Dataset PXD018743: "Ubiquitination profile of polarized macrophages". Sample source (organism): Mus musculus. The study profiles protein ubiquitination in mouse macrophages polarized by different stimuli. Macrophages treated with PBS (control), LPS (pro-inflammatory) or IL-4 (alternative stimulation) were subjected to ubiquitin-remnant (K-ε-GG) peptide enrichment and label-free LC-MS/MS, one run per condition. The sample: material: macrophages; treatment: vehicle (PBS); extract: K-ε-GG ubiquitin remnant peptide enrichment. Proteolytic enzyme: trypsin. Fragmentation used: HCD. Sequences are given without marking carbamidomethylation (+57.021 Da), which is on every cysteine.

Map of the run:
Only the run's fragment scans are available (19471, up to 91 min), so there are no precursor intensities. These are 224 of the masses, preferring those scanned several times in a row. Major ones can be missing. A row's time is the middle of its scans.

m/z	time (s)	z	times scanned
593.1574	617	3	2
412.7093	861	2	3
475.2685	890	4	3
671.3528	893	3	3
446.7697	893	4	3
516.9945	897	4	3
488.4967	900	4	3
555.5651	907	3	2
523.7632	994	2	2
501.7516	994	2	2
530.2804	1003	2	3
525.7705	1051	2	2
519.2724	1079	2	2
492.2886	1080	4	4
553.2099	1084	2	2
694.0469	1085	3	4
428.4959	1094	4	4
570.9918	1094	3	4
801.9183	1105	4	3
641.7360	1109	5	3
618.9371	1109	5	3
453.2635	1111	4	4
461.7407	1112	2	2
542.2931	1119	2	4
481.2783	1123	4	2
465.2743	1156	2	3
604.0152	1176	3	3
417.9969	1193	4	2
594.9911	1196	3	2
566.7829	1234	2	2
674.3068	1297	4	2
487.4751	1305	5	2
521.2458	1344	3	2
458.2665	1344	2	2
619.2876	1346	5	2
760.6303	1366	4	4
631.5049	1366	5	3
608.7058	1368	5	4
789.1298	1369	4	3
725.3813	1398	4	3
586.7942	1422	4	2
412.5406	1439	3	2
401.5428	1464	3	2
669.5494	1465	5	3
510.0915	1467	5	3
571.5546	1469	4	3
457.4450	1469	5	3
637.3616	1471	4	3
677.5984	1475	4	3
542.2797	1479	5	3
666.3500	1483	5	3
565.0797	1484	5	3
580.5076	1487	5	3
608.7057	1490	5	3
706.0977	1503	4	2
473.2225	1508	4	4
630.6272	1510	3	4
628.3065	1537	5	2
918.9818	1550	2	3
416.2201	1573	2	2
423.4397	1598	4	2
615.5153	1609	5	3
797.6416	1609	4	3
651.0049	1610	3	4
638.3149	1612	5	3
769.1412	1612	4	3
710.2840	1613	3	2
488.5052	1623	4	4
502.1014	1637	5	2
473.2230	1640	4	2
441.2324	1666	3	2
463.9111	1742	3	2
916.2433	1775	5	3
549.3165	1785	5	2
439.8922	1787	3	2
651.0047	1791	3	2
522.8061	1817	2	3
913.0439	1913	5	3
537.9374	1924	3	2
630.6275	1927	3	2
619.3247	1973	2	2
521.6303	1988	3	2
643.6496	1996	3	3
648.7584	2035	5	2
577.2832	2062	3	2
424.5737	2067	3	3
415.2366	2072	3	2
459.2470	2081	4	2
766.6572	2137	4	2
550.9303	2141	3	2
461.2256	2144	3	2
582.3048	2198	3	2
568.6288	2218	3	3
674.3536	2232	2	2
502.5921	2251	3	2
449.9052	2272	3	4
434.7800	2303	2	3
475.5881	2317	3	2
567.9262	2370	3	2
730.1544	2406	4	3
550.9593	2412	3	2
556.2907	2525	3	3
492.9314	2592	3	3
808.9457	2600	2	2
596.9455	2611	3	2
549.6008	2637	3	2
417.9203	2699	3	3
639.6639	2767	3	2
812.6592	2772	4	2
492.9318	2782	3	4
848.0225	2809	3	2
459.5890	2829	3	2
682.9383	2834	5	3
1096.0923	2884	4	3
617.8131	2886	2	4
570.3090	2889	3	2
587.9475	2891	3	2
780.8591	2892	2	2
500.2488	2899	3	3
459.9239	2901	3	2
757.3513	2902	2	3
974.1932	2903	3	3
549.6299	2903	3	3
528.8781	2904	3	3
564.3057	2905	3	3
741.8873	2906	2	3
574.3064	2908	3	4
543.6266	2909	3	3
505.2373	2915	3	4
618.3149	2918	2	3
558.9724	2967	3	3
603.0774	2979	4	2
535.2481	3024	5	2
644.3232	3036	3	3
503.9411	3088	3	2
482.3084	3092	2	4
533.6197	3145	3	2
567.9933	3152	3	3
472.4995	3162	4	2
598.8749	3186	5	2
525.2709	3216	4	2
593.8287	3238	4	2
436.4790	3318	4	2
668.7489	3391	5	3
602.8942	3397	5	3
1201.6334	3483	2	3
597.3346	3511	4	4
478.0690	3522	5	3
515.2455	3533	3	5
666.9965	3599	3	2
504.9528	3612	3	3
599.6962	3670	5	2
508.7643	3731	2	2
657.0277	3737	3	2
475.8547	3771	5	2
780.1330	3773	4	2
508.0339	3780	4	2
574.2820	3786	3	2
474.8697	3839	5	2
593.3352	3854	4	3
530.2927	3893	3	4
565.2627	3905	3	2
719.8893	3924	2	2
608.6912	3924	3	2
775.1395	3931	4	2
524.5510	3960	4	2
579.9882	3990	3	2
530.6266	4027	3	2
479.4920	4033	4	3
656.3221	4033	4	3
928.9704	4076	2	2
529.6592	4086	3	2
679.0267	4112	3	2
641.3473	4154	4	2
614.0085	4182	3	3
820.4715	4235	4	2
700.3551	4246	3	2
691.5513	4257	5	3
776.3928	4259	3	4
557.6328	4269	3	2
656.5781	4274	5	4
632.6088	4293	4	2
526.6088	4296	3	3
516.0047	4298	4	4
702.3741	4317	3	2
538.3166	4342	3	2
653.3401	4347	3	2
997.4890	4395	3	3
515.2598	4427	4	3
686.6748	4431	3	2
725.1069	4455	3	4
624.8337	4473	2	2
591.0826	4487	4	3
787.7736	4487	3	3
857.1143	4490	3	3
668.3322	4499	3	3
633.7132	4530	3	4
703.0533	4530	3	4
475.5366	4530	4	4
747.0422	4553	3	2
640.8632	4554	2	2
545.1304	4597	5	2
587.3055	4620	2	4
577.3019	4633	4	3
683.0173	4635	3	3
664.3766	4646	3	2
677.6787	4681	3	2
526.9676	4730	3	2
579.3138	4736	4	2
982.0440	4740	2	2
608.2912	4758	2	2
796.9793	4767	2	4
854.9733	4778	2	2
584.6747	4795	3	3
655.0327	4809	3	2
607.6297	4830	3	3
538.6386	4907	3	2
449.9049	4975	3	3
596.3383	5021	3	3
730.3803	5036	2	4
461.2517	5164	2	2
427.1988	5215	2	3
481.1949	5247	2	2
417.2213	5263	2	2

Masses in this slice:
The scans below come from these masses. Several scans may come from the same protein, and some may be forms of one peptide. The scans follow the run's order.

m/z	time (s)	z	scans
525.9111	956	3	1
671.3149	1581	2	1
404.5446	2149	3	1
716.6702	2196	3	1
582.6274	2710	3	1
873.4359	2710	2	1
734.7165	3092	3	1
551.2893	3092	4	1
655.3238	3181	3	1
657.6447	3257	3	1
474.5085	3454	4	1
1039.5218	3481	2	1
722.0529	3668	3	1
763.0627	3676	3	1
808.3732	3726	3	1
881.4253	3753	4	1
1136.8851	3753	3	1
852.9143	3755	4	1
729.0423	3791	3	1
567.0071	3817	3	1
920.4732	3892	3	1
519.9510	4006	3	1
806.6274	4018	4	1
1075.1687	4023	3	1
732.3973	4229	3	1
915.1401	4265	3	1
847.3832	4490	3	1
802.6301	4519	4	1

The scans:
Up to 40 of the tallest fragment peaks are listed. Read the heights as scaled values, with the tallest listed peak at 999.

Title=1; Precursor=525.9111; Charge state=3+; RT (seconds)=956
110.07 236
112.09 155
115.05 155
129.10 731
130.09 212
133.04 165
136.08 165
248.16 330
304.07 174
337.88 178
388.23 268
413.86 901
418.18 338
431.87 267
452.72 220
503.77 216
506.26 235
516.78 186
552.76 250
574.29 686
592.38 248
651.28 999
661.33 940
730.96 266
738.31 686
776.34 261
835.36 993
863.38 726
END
What each peak is: 248.16 y2; 651.28 y6; 738.31 y7; 835.36 y8; 418.18 y8^2+; 129.10 y1-18; 130.09 y1-17; 133.04 immonium C(cam)
Leading candidate: QK[+114.0429]QQNPSGACDTK
Estimated probability: 0.90
Protein: Centrosome-associated protein ALMS1 (Alms1, Q8K4E0)

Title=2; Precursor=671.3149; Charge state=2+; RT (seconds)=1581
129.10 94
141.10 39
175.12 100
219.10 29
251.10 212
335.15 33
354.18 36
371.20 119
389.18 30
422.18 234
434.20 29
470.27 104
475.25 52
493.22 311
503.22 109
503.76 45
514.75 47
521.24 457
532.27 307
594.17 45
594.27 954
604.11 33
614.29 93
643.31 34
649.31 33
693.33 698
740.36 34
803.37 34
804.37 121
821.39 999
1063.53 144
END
What each peak is: 175.12 y1; 335.15 y2; 422.18 y3; 493.22 y4; 594.27 y5; 693.33 y6; 821.39 y7; 1063.53 y8; 532.27 y8^2+; 521.24 b3; 804.37 y7-17; 503.22 b3-18; 251.10 a2; 371.20 int K[+114.0429]Q; 470.27 int K[+114.0429]QV
Leading candidate: DYK[+114.0429]QVTASCR
Estimated probability: 0.99
Protein: Ankyrin repeat and BTB/POZ domain-containing protein 1 (Abtb1, Q99LJ2)

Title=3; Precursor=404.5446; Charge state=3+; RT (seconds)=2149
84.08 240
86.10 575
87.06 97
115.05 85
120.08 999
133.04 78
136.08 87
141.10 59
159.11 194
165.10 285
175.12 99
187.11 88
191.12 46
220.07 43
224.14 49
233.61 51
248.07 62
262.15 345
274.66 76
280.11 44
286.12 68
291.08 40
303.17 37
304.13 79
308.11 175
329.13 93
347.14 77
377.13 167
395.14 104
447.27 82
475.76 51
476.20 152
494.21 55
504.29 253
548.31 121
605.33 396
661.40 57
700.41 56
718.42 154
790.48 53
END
What each peak is: 175.12 y1; 262.15 y2; 504.29 y3; 605.33 y4; 303.17 y4^2+; 718.42 y5; 308.11 b2; 395.14 b3; 494.21 b4; 700.41 y5-18; 377.13 b3-18; 476.20 b4-18; 280.11 a2; 159.11 int SV-28; 187.11 int SV; 220.07 int CS-28; 248.07 int CS; 329.13 int CSV-18; 347.14 int CSV; 86.10 immonium L/I; 120.08 immonium F; 133.04 immonium C(cam)
Leading candidate: FCSVLTK[+114.0429]SR
Estimated probability: 0.99
Protein: Ribonuclease inhibitor (Rnh1, Q91VI7)

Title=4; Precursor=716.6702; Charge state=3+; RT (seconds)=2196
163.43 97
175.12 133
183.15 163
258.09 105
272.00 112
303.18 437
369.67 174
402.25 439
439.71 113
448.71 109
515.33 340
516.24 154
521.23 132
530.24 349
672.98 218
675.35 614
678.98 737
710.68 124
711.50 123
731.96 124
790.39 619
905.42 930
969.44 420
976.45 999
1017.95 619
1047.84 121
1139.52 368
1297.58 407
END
What each peak is: 175.12 y1; 303.18 y2; 402.25 y3; 515.33 y4; 675.35 y5; 790.39 y6; 905.42 y7; 976.45 y8; 1139.52 y9; 1297.58 y11; 969.44 y15^2+; 1017.95 y16^2+; 678.98 y16^3+; 183.15 a2; 710.68 precursor-18^3+; 258.09 int PC
Leading candidate: LPCTHK[+114.0429]GTYADDCLVQR
Estimated probability: 0.99
Protein: rRNA-processing protein FCF1 homolog (Fcf1, Q9CTH6)

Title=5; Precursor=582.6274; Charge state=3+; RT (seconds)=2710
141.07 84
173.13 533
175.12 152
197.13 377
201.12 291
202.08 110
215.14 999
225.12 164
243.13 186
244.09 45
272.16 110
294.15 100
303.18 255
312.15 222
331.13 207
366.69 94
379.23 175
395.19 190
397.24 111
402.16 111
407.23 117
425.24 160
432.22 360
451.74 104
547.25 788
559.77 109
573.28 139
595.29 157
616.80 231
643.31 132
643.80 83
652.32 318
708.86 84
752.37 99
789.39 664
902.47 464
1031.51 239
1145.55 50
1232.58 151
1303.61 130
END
What each peak is: 175.12 y1; 303.18 y3; 432.22 y4; 547.25 y5; 789.39 y6; 395.19 y6^2+; 902.47 y7; 451.74 y7^2+; 1031.51 y8; 1145.55 y9; 573.28 y9^2+; 1232.58 y10; 616.80 y10^2+; 1303.61 y11; 652.32 y11^2+; 708.86 y12^2+; 752.37 y13^2+; 243.13 b2; 643.31 y11-18^2+; 643.80 y11-17^2+; 225.12 b2-18; 312.15 b3-18; 425.24 b4-18; 215.14 a2; 173.13 int LS-28; 201.12 int LS; 202.08 int SN; 244.09 int NE; 272.16 int SLA; 331.13 int SNE; 402.16 int ASNE
Leading candidate: ELSLASNELK[+114.0429]DEGAR
Estimated probability: 0.99
Protein: Ribonuclease inhibitor (Rnh1, Q91VI7)

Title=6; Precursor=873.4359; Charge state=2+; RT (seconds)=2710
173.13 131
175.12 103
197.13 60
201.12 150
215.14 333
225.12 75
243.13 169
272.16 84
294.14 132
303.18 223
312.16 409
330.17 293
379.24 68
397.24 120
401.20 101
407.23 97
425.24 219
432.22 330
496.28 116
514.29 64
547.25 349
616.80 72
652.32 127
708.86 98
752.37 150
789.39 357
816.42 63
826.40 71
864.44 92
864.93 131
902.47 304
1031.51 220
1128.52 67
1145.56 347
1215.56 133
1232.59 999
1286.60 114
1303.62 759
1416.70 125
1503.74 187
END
The same neutral mass as scan 5, at another charge and at about the same time. Shared peaks include that scan's y8, y9, y10, y10^2+, y11, y11^2+, y12^2+ and y13^2+.
What each peak is: 175.12 y1; 303.18 y3; 432.22 y4; 547.25 y5; 789.39 y6; 902.47 y7; 1031.51 y8; 1145.56 y9; 1232.59 y10; 616.80 y10^2+; 1303.62 y11; 652.32 y11^2+; 1416.70 y12; 708.86 y12^2+; 1503.74 y13; 752.37 y13^2+; 243.13 b2; 330.17 b3; 514.29 b5; 1128.52 y9-17; 1215.56 y10-17; 1286.60 y11-17; 225.12 b2-18; 312.16 b3-18; 425.24 b4-18; 496.28 b5-18; 826.40 b8-18; 215.14 a2; 864.44 precursor-18^2+; 864.93 precursor-17^2+; 173.13 int LS-28; 201.12 int LS; 272.16 int SLA
Leading candidate: ELSLASNELK[+114.0429]DEGAR
Estimated probability: 0.99
Protein: Ribonuclease inhibitor (Rnh1, Q91VI7)

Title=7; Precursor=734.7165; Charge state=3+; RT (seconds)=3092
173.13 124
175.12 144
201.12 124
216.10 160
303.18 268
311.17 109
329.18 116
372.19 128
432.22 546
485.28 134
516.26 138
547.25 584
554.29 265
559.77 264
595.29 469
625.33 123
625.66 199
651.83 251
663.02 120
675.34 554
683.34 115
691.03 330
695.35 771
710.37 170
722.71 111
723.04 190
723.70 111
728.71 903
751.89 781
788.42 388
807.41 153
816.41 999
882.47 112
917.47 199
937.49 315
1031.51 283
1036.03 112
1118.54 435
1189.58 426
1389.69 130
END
Against scan 5, this peptide measures about 456.27 Da heavier. The peaks in common include scan 5's y1, y3, y4 and y5.
What each peak is: 175.12 y1; 303.18 y3; 432.22 y4; 547.25 y5; 675.34 y6; 788.42 y7; 917.47 y8; 1031.51 y9; 516.26 y9^2+; 1118.54 y10; 559.77 y10^2+; 1189.58 y11; 595.29 y11^2+; 651.83 y12^2+; 1389.69 y13; 695.35 y13^2+; 751.89 y14^2+; 816.41 y15^2+; 937.49 y16^2+; 625.33 y16^3+; 663.02 y17^3+; 216.10 b2; 329.18 b3; 807.41 y15-18^2+; 311.17 b3-18; 554.29 b4-17; 683.34 b5-17; 882.47 b7-18; 728.71 precursor-18^3+; 173.13 int SL-28; 201.12 int SL; 372.19 int K[+114.0429]E; 625.66 y16^3+ 13C
Leading candidate: QSLK[+114.0429]ELSLASNELKDEGAR
Estimated probability: 0.99
Protein: Ribonuclease inhibitor (Rnh1, Q91VI7)

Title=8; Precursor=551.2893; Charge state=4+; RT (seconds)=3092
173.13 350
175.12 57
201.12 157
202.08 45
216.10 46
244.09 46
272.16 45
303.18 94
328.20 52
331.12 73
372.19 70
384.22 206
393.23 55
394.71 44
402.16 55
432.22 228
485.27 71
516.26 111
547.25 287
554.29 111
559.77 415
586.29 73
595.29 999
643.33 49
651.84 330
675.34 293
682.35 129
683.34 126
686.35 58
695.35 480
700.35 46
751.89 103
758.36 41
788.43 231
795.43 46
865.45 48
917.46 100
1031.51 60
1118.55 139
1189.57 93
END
The same neutral mass as scan 7, at another charge and at about the same time. Shared peaks include scan 7's y9^2+, y10, y10^2+, y11, y11^2+, y12^2+, y13^2+ and y14^2+.
What each peak is: 175.12 y1; 303.18 y3; 432.22 y4; 547.25 y5; 675.34 y6; 788.43 y7; 917.46 y8; 1031.51 y9; 516.26 y9^2+; 1118.55 y10; 559.77 y10^2+; 1189.57 y11; 595.29 y11^2+; 651.84 y12^2+; 695.35 y13^2+; 751.89 y14^2+; 216.10 b2; 586.29 y11-18^2+; 686.35 y13-18^2+; 554.29 b4-17; 682.35 b5-18; 683.34 b5-17; 795.43 b6-18; 173.13 int SL-28; 201.12 int SL; 202.08 int SN; 244.09 int NE; 272.16 int SLA; 331.12 int SNE; 372.19 int K[+114.0429]E; 402.16 int ASNE; 485.27 int LK[+114.0429]E
Leading candidate: QSLK[+114.0429]ELSLASNELKDEGAR
Estimated probability: 0.99
Protein: Ribonuclease inhibitor (Rnh1, Q91VI7)

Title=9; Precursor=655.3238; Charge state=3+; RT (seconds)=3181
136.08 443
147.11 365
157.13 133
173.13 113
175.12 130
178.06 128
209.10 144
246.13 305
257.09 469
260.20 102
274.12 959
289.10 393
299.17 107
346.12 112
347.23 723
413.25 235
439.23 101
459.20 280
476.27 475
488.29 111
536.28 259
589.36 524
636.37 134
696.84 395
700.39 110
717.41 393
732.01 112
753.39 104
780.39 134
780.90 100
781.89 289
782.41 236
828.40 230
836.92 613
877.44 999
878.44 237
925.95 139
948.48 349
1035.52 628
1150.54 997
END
What each peak is: 147.11 y1; 260.20 y2; 347.23 y3; 476.27 y4; 589.36 y5; 717.41 y6; 877.44 y7; 439.23 y7^2+; 948.48 y8; 1035.52 y9; 1150.54 y10; 696.84 y11^2+; 753.39 y12^2+; 781.89 y13^2+; 925.95 y15^2+; 274.12 b2; 459.20 b4; 700.39 y6-17; 836.92 y14-18^2+; 246.13 a2; 289.10 int CQ; 299.17 int QGL; 346.12 int CQG; 413.25 int GLK[+114.0429]
Leading candidate: LCQGLK[+114.0429]DSACQLESLK
Estimated probability: 0.99
Protein: Ribonuclease inhibitor (Rnh1, Q91VI7)

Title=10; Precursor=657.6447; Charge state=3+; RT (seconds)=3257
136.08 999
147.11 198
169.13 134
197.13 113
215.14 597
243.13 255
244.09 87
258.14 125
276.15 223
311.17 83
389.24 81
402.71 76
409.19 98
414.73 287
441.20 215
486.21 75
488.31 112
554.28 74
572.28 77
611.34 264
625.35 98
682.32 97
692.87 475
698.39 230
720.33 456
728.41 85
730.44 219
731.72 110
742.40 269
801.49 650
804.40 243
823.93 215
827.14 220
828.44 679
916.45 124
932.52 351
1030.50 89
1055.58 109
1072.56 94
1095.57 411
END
What each peak is: 147.11 y1; 276.15 y2; 389.24 y3; 488.31 y4; 730.44 y5; 801.49 y6; 932.52 y7; 1095.57 y8; 243.13 b2; 486.21 b4; 258.14 y2-18; 215.14 a2; 244.09 int DQ; 136.08 immonium Y
Leading candidate: LEDQCTEYMAK[+114.0429]VIEK
Estimated probability: 0.99
Protein: Ankyrin repeat and BTB/POZ domain-containing protein 1 (Abtb1, Q99LJ2)

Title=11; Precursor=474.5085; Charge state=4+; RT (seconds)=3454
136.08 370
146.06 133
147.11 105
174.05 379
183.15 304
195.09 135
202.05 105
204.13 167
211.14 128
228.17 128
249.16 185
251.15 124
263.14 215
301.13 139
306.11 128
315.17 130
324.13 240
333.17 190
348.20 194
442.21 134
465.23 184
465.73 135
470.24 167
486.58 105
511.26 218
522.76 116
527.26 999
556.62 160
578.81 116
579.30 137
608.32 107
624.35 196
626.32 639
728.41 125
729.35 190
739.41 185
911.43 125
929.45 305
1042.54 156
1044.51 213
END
What each peak is: 147.11 y1; 204.13 y2; 333.17 y3; 470.24 y4; 527.26 y5; 626.32 y6; 739.41 y7; 1044.51 y9; 522.76 y9^2+; 579.30 y10^2+; 729.35 y12^2+; 486.58 y12^3+; 556.62 y14^3+; 228.17 b2; 578.81 b9^2+; 315.17 y3-18; 608.32 y6-18; 211.14 b2-17; 195.09 int GH; 251.15 int LH; 301.13 int HY; 306.11 int SW[+31.9898]; 324.13 int GHE; 348.20 int PLH; 511.26 int PLHY; 624.35 int PLHYI; 136.08 immonium Y
Leading candidate: VKPLHYISW[+31.9898]LVGHEGK
Estimated probability: 0.90
Protein: Nardilysin (Nrdc, Q8BHG1)

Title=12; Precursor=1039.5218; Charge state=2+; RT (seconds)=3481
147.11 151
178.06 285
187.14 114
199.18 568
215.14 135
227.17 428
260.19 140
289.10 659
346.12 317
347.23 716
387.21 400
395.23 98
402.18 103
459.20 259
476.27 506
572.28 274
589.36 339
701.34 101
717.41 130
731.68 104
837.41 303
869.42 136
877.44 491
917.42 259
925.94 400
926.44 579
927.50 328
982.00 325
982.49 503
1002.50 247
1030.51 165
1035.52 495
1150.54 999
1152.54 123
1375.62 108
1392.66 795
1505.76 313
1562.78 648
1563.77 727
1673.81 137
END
What each peak is: 147.11 y1; 260.19 y2; 347.23 y3; 476.27 y4; 589.36 y5; 717.41 y6; 877.44 y7; 1035.52 y9; 1150.54 y10; 1392.66 y11; 1505.76 y12; 1562.78 y13; 925.94 y15^2+; 982.49 y16^2+; 227.17 b2; 387.21 b3; 572.28 b5; 927.50 b7; 1673.81 y14-17; 837.41 y14-17^2+; 917.42 y15-17^2+; 199.18 a2; 1030.51 precursor-17^2+; 289.10 int CQ; 346.12 int CQG; 402.18 int LCQ; 459.20 int LCQG; 926.44 y15^2+ 13C; 1563.77 y13 13C
Leading candidate: ILCQGLK[+114.0429]DSACQLESLK at M+1
Estimated probability: 0.99
Protein: Ribonuclease inhibitor (Rnh1, Q91VI7)

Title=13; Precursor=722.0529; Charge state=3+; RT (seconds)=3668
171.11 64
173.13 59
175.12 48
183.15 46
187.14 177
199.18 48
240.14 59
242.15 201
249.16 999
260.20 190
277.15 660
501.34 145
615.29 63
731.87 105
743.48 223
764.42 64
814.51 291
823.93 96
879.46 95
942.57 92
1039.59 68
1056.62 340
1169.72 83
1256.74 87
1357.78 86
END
What each peak is: 260.20 y2; 187.14 y3^2+; 501.34 y4; 743.48 y5; 814.51 y6; 942.57 y7; 1056.62 y8; 1256.74 y10; 1357.78 y11; 823.93 y13^2+; 277.15 b2; 1039.59 y8-17; 879.46 y14-17^2+; 249.16 a2; 242.15 int LQ
Leading candidate: YLLQCETSLNQAK[+114.0429]QILK
Estimated probability: 0.99
Protein: Centrosome-associated protein ALMS1 (Alms1, Q8K4E0)

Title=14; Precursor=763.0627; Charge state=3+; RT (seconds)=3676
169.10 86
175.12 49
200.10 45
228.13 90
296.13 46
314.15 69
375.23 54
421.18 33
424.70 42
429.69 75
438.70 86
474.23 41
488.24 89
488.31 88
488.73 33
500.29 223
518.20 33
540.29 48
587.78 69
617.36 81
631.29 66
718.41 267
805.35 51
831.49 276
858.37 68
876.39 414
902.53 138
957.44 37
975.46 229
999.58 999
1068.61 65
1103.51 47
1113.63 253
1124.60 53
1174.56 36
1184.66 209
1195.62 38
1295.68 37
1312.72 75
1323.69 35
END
What each peak is: 175.12 y1; 375.23 y3; 488.31 y4; 617.36 y5; 718.41 y6; 831.49 y7; 902.53 y8; 999.58 y9; 500.29 y9^2+; 1113.63 y10; 1184.66 y11; 1312.72 y12; 518.20 b3; 631.29 b4; 805.35 b6; 876.39 b7; 438.70 b7^2+; 975.46 b8; 1103.51 b9; 1174.56 b10; 587.78 b10^2+; 1295.68 y12-17; 858.37 b7-18; 429.69 b7-18^2+; 957.44 b8-18; 169.10 int PA; 200.10 int QA; 228.13 int VQ; 314.15 int QAN
Leading candidate: CK[+114.0429]DISSAVQANPALTELSLR
Estimated probability: 0.99
Protein: Ribonuclease inhibitor (Rnh1, Q91VI7)

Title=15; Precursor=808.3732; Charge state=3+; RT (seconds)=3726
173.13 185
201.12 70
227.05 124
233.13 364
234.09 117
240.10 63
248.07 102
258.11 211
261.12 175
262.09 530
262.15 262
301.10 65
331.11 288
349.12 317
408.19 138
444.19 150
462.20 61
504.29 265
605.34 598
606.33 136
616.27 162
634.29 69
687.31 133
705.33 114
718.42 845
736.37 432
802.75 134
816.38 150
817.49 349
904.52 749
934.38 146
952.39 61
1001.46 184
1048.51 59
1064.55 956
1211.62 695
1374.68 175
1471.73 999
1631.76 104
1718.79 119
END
Compared with scan 3, this peptide measures about 1211.49 Da heavier. The peaks in common include scan 3's y2, y3, y4 and y5.
What each peak is: 262.15 y2; 504.29 y3; 605.34 y4; 718.42 y5; 817.49 y6; 904.52 y7; 1064.55 y8; 1211.62 y9; 1374.68 y10; 1471.73 y11; 736.37 y11^2+; 1631.76 y12; 816.38 y12^2+; 1718.79 y13; 262.09 b2; 349.12 b3; 462.20 b4; 634.29 b6; 705.33 b7; 952.39 b9; 331.11 b3-18; 444.19 b4-18; 616.27 b6-18; 687.31 b7-18; 934.38 b9-18; 234.09 a2; 173.13 int SL-28; 201.12 int SL; 233.13 int PY-28; 248.07 int CS; 261.12 int PY; 408.19 int PYF
Leading candidate: TCSLTAASCPYFCSVLTK[+114.0429]SR
Estimated probability: 0.99
Protein: Ribonuclease inhibitor (Rnh1, Q91VI7)

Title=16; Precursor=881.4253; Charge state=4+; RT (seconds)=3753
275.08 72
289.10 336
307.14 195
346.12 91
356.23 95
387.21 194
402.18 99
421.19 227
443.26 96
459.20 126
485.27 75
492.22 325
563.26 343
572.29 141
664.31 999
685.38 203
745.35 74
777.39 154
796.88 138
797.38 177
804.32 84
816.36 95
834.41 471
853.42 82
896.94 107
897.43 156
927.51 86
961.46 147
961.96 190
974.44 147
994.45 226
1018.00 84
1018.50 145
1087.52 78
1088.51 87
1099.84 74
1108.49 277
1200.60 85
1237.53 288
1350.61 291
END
What each peak is: 307.14 y2; 421.19 y3; 492.22 y4; 563.26 y5; 664.31 y6; 777.39 y7; 834.41 y8; 994.45 y9; 1108.49 y10; 1237.53 y11; 1350.61 y12; 796.88 y13^2+; 853.42 y14^2+; 896.94 y15^2+; 961.46 y16^2+; 1018.00 y17^2+; 387.21 b3; 572.29 b5; 927.51 b7; 1200.60 b10; 275.08 int NC; 289.10 int CQ; 346.12 int CQG; 356.23 int LK[+114.0429]; 402.18 int LCQ; 443.26 int SLK[+114.0429]; 459.20 int LCQG; 485.27 int K[+114.0429]LE; 797.38 y13^2+ 13C; 897.43 y15^2+ 13C; 1018.50 y17^2+ 13C
Leading candidate: ILCQGLK[+114.0429]DSACQLESLK[+114.0429]LENCGITAANCK
Estimated probability: 0.90
Protein: Ribonuclease inhibitor (Rnh1, Q91VI7)

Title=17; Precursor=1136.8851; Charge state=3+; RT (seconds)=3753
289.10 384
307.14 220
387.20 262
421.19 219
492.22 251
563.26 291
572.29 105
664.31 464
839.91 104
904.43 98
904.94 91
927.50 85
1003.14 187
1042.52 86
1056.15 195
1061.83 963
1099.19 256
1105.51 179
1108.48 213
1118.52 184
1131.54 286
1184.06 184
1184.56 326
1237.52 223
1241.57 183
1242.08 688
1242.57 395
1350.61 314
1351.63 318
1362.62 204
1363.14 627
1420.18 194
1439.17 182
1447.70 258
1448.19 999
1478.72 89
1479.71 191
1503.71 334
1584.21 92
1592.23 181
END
Against scan 16, the neutral mass is about 114.04 Da lighter. Shared peaks include scan 16's y2, y3, y4, y5, y6, y10, y11 and y12. Shifted by that mass, divided by the ion's charge: that scan's y15^2+ to 839.91, y16^2+ to 904.43.
What each peak is: 307.14 y2; 421.19 y3; 492.22 y4; 563.26 y5; 664.31 y6; 1108.48 y10; 1237.52 y11; 1350.61 y12; 1478.72 y13; 839.91 y15^2+; 904.43 y16^2+; 1184.06 y21^2+; 1241.57 y22^2+; 1362.62 y23^2+; 1447.70 y25^2+; 387.20 b3; 572.29 b5; 927.50 b7; 1042.52 b8; 1131.54 y20-18^2+; 1439.17 y25-17^2+; 1184.56 y21^2+ 13C
Leading candidate: ILCQGLK[+114.0429]DSACQLESLKLENCGITAANCK
Estimated probability: 0.99
Protein: Ribonuclease inhibitor (Rnh1, Q91VI7)

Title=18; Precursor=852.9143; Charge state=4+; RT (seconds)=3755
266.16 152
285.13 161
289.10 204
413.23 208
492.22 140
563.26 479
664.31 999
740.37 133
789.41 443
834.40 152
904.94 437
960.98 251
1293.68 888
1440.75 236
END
Same neutral mass as scan 17, at another charge and at about the same time. Shared peaks include that scan's y4, y5 and y6.
What each peak is: 492.22 y4; 563.26 y5; 664.31 y6; 834.40 y8; 960.98 y17^2+; 289.10 int CQ
Leading candidate: ILCQGLK[+114.0429]DSACQLESLKLENCGITAANCK
Estimated probability: 0.55
Protein: Ribonuclease inhibitor (Rnh1, Q91VI7), if the peptide is right

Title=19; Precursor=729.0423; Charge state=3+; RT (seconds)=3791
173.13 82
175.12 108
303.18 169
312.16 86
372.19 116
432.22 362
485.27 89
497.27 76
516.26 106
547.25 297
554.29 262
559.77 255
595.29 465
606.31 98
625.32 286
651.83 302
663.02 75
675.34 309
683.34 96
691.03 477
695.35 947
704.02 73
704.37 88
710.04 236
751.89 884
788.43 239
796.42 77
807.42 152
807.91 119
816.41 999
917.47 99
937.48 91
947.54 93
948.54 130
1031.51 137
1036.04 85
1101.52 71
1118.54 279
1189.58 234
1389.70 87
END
Relative to scan 7, this peptide measures about 17.02 Da lighter. Shared peaks include that scan's y12^2+, y13, y13^2+, y14^2+, y15^2+, y16^2+, y16^3+ and y17^3+. Shifted by that mass: that scan's b3 to 312.16.
What each peak is: 175.12 y1; 303.18 y3; 432.22 y4; 547.25 y5; 675.34 y6; 788.43 y7; 917.47 y8; 1031.51 y9; 516.26 y9^2+; 1118.54 y10; 559.77 y10^2+; 1189.58 y11; 595.29 y11^2+; 651.83 y12^2+; 1389.70 y13; 695.35 y13^2+; 751.89 y14^2+; 816.41 y15^2+; 937.48 y16^2+; 625.32 y16^3+; 663.02 y17^3+; 312.16 b3; 554.29 b4; 683.34 b5; 796.42 b6; 1101.52 y10-17; 807.42 y15-18^2+; 807.91 y15-17^2+; 372.19 int K[+114.0429]E; 485.27 int LK[+114.0429]E
Leading candidate: [-17.0265]-QSLK[+114.0429]ELSLASNELKDEGAR
Estimated probability: 0.99
Protein: Ribonuclease inhibitor (Rnh1, Q91VI7)

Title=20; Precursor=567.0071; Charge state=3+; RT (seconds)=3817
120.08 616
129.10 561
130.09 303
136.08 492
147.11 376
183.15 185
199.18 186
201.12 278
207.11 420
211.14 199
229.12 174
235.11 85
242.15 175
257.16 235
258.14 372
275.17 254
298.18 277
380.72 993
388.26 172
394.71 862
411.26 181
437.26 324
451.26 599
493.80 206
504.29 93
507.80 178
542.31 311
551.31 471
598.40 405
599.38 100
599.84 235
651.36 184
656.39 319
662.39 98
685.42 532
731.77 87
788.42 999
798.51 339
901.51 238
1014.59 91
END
What each peak is: 147.11 y1; 275.17 y2; 388.26 y3; 598.40 y5; 685.42 y6; 798.51 y7; 235.11 b2; 504.29 b4; 651.36 b5; 788.42 b6; 394.71 b6^2+; 901.51 b7; 451.26 b7^2+; 1014.59 b8; 507.80 b8^2+; 551.31 b9^2+; 599.84 b10^2+; 656.39 b11^2+; 129.10 y1-18; 130.09 y1-17; 257.16 y2-18; 258.14 y2-17; 542.31 b9-18^2+; 207.11 a2; 183.15 int PL-28; 201.12 int IS; 211.14 int PL; 242.15 int IQ; 298.18 int ISP; 411.26 int LISP; 120.08 immonium F; 136.08 immonium Y
Leading candidate: AYIRFHLISPLIQK
Estimated probability: 0.99
Protein: Nardilysin (Nrdc, Q8BHG1)

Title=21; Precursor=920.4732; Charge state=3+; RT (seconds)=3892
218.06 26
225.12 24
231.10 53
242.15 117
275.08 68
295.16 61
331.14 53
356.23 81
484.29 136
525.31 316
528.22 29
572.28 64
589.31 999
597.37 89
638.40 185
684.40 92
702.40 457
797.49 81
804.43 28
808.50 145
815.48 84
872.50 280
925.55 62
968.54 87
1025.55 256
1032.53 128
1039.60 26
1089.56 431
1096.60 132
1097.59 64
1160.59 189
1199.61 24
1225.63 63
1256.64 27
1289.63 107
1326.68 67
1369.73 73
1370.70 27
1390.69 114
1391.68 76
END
What each peak is: 589.31 y5; 295.16 y5^2+; 702.40 y6; 815.48 y7; 872.50 y8; 1032.53 y9; 1089.56 y10; 1160.59 y11; 1289.63 y12; 1390.69 y13; 242.15 b2; 484.29 b3; 597.37 b4; 684.40 b5; 797.49 b6; 925.55 b7; 1039.60 b8; 1256.64 b10; 1369.73 b11; 525.31 y5-64; 572.28 y5-17; 638.40 y6-64; 808.50 y8-64; 1025.55 y10-64; 1096.60 y11-64; 1326.68 y13-64; 225.12 b2-17; 218.06 int CG; 231.10 int TE; 275.08 int NC; 331.14 int CGL; 356.23 int K[+114.0429]L
Leading candidate: IQK[+114.0429]LSLQNCGLTEAGCGILPGM[+15.9949]LR
Estimated probability: 0.99
Protein: Ribonuclease inhibitor (Rnh1, Q91VI7)

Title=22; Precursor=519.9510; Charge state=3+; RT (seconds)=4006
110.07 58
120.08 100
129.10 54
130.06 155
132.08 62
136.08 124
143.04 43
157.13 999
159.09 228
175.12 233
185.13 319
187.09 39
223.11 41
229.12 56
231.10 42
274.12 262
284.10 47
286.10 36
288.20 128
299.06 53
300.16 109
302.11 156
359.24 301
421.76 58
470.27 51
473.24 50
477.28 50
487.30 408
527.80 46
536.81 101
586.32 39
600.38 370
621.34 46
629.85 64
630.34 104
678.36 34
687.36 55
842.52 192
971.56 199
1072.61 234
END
What each peak is: 175.12 y1; 288.20 y2; 359.24 y3; 487.30 y4; 600.38 y5; 842.52 y6; 421.76 y6^2+; 971.56 y7; 1072.61 y8; 536.81 y8^2+; 629.85 y9^2+; 687.36 y10^2+; 185.13 b2; 300.16 b3; 470.27 y4-17; 477.28 y7-18^2+; 527.80 y8-18^2+; 621.34 y9-17^2+; 678.36 y10-18^2+; 157.13 a2; 229.12 int LD; 231.10 int TE; 274.12 int DW-28; 302.11 int DW; 473.24 int TEK[+114.0429]; 586.32 int TEK[+114.0429]L; 159.09 immonium W
Leading candidate: ALDWTEK[+114.0429]LQALR
Estimated probability: 0.99
Protein: Programmed cell death protein 2-like (Pdcd2l, Q8C5N5)

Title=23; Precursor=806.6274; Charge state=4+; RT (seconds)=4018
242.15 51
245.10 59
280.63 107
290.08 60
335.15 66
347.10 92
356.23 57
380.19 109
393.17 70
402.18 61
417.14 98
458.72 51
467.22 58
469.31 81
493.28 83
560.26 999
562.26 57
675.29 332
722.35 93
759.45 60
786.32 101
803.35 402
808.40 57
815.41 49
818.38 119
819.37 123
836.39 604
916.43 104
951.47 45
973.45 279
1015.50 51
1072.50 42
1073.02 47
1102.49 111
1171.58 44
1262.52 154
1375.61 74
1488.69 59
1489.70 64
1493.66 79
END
What each peak is: 335.15 y2; 560.26 y4; 280.63 y4^2+; 675.29 y5; 803.35 y6; 402.18 y6^2+; 916.43 y7; 458.72 y7^2+; 973.45 y8; 1102.49 y9; 1262.52 y10; 1375.61 y11; 1488.69 y12; 1072.50 y18^2+; 380.19 b3; 493.28 b4; 722.35 b6; 836.39 b7; 467.22 b8^2+; 1493.66 b14; 786.32 y6-17; 393.17 y6-18^2+; 818.38 b7-18; 819.37 b7-17; 808.40 a7; 242.15 int LQ; 245.10 int PM[+15.9949]; 290.08 int CE; 347.10 int CEG; 356.23 int LK[+114.0429]; 417.14 int PM[+15.9949]GD; 469.31 int LK[+114.0429]L; 1489.70 y12 13C
Leading candidate: ELHLNDNPM[+15.9949]GDAGLK[+114.0429]LLCEGLQDPQCR
Estimated probability: 0.99
Protein: Ribonuclease inhibitor (Rnh1, Q91VI7)

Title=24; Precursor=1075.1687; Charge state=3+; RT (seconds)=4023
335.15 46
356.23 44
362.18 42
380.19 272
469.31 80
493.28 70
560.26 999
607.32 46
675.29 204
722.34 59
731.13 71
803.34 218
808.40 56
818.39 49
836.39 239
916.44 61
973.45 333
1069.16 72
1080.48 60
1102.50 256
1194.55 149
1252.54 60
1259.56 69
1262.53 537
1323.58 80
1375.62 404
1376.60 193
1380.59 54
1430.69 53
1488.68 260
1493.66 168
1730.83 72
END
Same neutral mass as scan 23, at another charge and at about the same time. Recurring here: that scan's y5, y6, y7, y8, y9, y10, y11 and y12.
What each peak is: 335.15 y2; 560.26 y4; 675.29 y5; 803.34 y6; 916.44 y7; 973.45 y8; 1102.50 y9; 1262.53 y10; 1375.62 y11; 1488.68 y12; 1730.83 y13; 1194.55 y20^2+; 380.19 b3; 493.28 b4; 607.32 b5; 722.34 b6; 836.39 b7; 1080.48 b9; 1252.54 b11; 1323.58 b12; 1380.59 b13; 1493.66 b14; 362.18 b3-18; 818.39 b7-18; 1259.56 b12-64; 808.40 a7; 1069.16 precursor-18^3+; 356.23 int LK[+114.0429]; 469.31 int LK[+114.0429]L
Leading candidate: ELHLNDNPM[+15.9949]GDAGLK[+114.0429]LLCEGLQDPQCR
Estimated probability: 0.99
Protein: Ribonuclease inhibitor (Rnh1, Q91VI7)

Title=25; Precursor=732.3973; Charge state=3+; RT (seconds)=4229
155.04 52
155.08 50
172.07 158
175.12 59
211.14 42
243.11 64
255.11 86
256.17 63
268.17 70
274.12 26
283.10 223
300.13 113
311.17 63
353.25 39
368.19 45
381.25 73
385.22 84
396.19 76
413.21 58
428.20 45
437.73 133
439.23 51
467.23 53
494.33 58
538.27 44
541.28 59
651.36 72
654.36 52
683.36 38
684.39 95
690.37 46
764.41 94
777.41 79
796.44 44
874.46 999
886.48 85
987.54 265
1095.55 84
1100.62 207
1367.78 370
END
What each peak is: 175.12 y1; 690.37 y4; 777.41 y5; 874.46 y6; 437.73 y6^2+; 987.54 y7; 1100.62 y8; 1367.78 y11; 684.39 y11^2+; 764.41 y12^2+; 172.07 b2; 243.11 b3; 300.13 b4; 413.21 b5; 155.04 b2-17; 283.10 b4-17; 396.19 b5-17; 467.23 b6-17; 538.27 b7-17; 385.22 a5; 155.08 int PG; 211.14 int LP; 256.17 int IAA; 268.17 int PGL; 274.12 int LC; 381.25 int PGLL; 428.20 int LCPG; 494.33 int PGLLL
Leading candidate: GNAGIAALCPGLLLPSCK[+114.0429]LR
Estimated probability: 0.98
Protein: Ribonuclease inhibitor (Rnh1, Q91VI7)

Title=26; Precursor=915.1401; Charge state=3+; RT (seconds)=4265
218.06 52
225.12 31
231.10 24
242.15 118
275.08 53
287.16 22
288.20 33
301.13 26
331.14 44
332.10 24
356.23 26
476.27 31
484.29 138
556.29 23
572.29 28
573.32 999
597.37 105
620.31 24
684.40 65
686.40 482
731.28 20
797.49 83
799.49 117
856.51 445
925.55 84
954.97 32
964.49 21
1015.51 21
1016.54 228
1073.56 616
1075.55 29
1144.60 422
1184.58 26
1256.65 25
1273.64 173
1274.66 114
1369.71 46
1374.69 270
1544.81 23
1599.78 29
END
Against scan 21, this peptide measures about 16.00 Da lighter. Recurring here: that scan's b2, b3, b4, b5, b6, b7, b10 and b11. Moved by the same mass, divided by the ion's charge: that scan's y5 to 573.32, y5^2+ to 287.16, y6 to 686.40, y7 to 799.49, y8 to 856.51.
What each peak is: 288.20 y2; 476.27 y4; 573.32 y5; 287.16 y5^2+; 686.40 y6; 799.49 y7; 856.51 y8; 1016.54 y9; 1073.56 y10; 1144.60 y11; 1273.64 y12; 1374.69 y13; 1544.81 y15; 242.15 b2; 484.29 b3; 597.37 b4; 684.40 b5; 797.49 b6; 925.55 b7; 1256.65 b10; 1369.71 b11; 556.29 y5-17; 225.12 b2-17; 620.31 b10-17^2+; 218.06 int CG; 231.10 int TE; 275.08 int NC; 331.14 int CGL; 332.10 int NCG; 356.23 int K[+114.0429]L
Leading candidate: IQK[+114.0429]LSLQNCGLTEAGCGILPGMLR
Estimated probability: 0.99
Protein: Ribonuclease inhibitor (Rnh1, Q91VI7)

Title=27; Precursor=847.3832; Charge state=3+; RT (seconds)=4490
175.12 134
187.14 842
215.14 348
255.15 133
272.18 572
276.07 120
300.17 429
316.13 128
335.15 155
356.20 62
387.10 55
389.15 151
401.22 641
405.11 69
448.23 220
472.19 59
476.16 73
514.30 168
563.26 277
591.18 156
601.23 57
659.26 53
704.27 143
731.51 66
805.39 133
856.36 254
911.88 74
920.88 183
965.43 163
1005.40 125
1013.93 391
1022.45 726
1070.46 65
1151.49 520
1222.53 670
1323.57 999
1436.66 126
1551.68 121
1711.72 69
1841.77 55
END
What each peak is: 175.12 y1; 335.15 y2; 448.23 y3; 563.26 y4; 805.39 y5; 965.43 y6; 1022.45 y7; 1151.49 y8; 1222.53 y9; 1323.57 y10; 1436.66 y11; 1551.68 y12; 1711.72 y13; 856.36 y13^2+; 920.88 y14^2+; 1013.93 y15^2+; 1070.46 y16^2+; 215.14 b2; 401.22 b3; 514.30 b4; 911.88 y14-18^2+; 1005.40 y15-17^2+; 187.14 a2; 272.18 int LW-28; 276.07 int CD; 300.17 int LW; 316.13 int WE; 387.10 int ECD-18; 389.15 int CDI; 405.11 int ECD; 476.16 int WEC; 591.18 int WECD
Leading candidate: TLWLWECDITAEGCK[+114.0429]DLCR
Estimated probability: 0.99
Protein: Ribonuclease inhibitor (Rnh1, Q91VI7)

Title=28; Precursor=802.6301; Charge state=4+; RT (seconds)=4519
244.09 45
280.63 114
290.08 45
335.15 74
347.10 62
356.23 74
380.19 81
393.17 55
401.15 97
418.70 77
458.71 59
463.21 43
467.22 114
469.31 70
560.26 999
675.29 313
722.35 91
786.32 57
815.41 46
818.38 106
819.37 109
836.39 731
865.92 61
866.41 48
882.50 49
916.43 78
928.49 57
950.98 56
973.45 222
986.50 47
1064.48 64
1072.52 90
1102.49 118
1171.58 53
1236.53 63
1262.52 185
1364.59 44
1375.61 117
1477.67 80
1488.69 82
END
Against scan 23, this peptide measures about 15.99 Da lighter. Shared peaks include that scan's y5, y7, y8, y9, y10, y11, y12 and y18^2+. Moved by the same mass: scan 23's b14 to 1477.67.
What each peak is: 335.15 y2; 463.21 y3; 560.26 y4; 280.63 y4^2+; 675.29 y5; 916.43 y7; 973.45 y8; 1102.49 y9; 1262.52 y10; 1375.61 y11; 1488.69 y12; 865.92 y13^2+; 950.98 y15^2+; 986.50 y16^2+; 1072.52 y18^2+; 380.19 b3; 722.35 b6; 836.39 b7; 418.70 b7^2+; 467.22 b8^2+; 1064.48 b9; 1236.53 b11; 1364.59 b13; 1477.67 b14; 786.32 y6-17; 393.17 y6-18^2+; 818.38 b7-18; 819.37 b7-17; 244.09 int QD; 290.08 int CE; 347.10 int CEG; 356.23 int LK[+114.0429]; 401.15 int PMGD; 469.31 int LK[+114.0429]L
Leading candidate: ELHLNDNPMGDAGLK[+114.0429]LLCEGLQDPQCR
Estimated probability: 0.99
Protein: Ribonuclease inhibitor (Rnh1, Q91VI7)

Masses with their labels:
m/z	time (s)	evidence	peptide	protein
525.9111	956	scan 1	QK[+114.0429]QQNPSGACDTK	Alms1
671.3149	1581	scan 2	DYK[+114.0429]QVTASCR	Abtb1
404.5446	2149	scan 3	FCSVLTK[+114.0429]SR	Rnh1
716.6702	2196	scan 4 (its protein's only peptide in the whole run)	LPCTHK[+114.0429]GTYADDCLVQR	Fcf1 (rests on one peptide)
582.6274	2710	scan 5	ELSLASNELK[+114.0429]DEGAR	Rnh1
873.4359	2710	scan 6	ELSLASNELK[+114.0429]DEGAR	Rnh1
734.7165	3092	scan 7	QSLK[+114.0429]ELSLASNELKDEGAR	Rnh1
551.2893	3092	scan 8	QSLK[+114.0429]ELSLASNELKDEGAR	Rnh1
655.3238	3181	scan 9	LCQGLK[+114.0429]DSACQLESLK	Rnh1
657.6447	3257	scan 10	LEDQCTEYMAK[+114.0429]VIEK	Abtb1
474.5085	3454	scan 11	VKPLHYISW[+31.9898]LVGHEGK	Nrdc
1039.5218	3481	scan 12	ILCQGLK[+114.0429]DSACQLESLK at M+1	Rnh1
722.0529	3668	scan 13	YLLQCETSLNQAK[+114.0429]QILK	Alms1
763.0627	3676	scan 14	CK[+114.0429]DISSAVQANPALTELSLR	Rnh1
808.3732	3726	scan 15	TCSLTAASCPYFCSVLTK[+114.0429]SR	Rnh1
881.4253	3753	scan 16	ILCQGLK[+114.0429]DSACQLESLK[+114.0429]LENCGITAANCK	Rnh1
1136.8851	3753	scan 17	ILCQGLK[+114.0429]DSACQLESLKLENCGITAANCK	Rnh1
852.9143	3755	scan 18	ILCQGLK[+114.0429]DSACQLESLKLENCGITAANCK (uncertain)	Rnh1, if the peptide is right
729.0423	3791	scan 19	[-17.0265]-QSLK[+114.0429]ELSLASNELKDEGAR	Rnh1
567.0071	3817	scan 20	AYIRFHLISPLIQK	Nrdc
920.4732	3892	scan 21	IQK[+114.0429]LSLQNCGLTEAGCGILPGM[+15.9949]LR	Rnh1
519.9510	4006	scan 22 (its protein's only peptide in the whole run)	ALDWTEK[+114.0429]LQALR	Pdcd2l (rests on one peptide)
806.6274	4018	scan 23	ELHLNDNPM[+15.9949]GDAGLK[+114.0429]LLCEGLQDPQCR	Rnh1
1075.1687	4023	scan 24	ELHLNDNPM[+15.9949]GDAGLK[+114.0429]LLCEGLQDPQCR	Rnh1
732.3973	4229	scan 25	GNAGIAALCPGLLLPSCK[+114.0429]LR	Rnh1
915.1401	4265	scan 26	IQK[+114.0429]LSLQNCGLTEAGCGILPGMLR	Rnh1
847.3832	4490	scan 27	TLWLWECDITAEGCK[+114.0429]DLCR	Rnh1
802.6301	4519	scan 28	ELHLNDNPMGDAGLK[+114.0429]LLCEGLQDPQCR	Rnh1

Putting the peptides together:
- Scans 1 and 13: 2 peptides of Centrosome-associated protein ALMS1 (Alms1, Q8K4E0). These scans cover residues 1641-1657 and 2704-2716 of its 3251 residues.
- Scans 2 and 10: 2 peptides of Ankyrin repeat and BTB/POZ domain-containing protein 1 (Abtb1, Q99LJ2). These scans cover residues 87-96 and 396-410 of its 478 residues.
- Scans 3, 5, 6, 7, 8, 9, 12, 14, 15, 16, 17, 19, 21, 23, 24, 25, 26, 27 and 28: 12 peptides of Ribonuclease inhibitor (Rnh1, Q91VI7). These scans cover residues 40-59, 82-105, 112-138, 184-212, 235-273, 279-297 and 317-336 of its 456 residues. Scan 18 may belong here too.
- Scans 11 and 20: 2 peptides of Nardilysin (Nrdc, Q8BHG1). These scans cover residues 466-481 and 715-728 of its 1161 residues.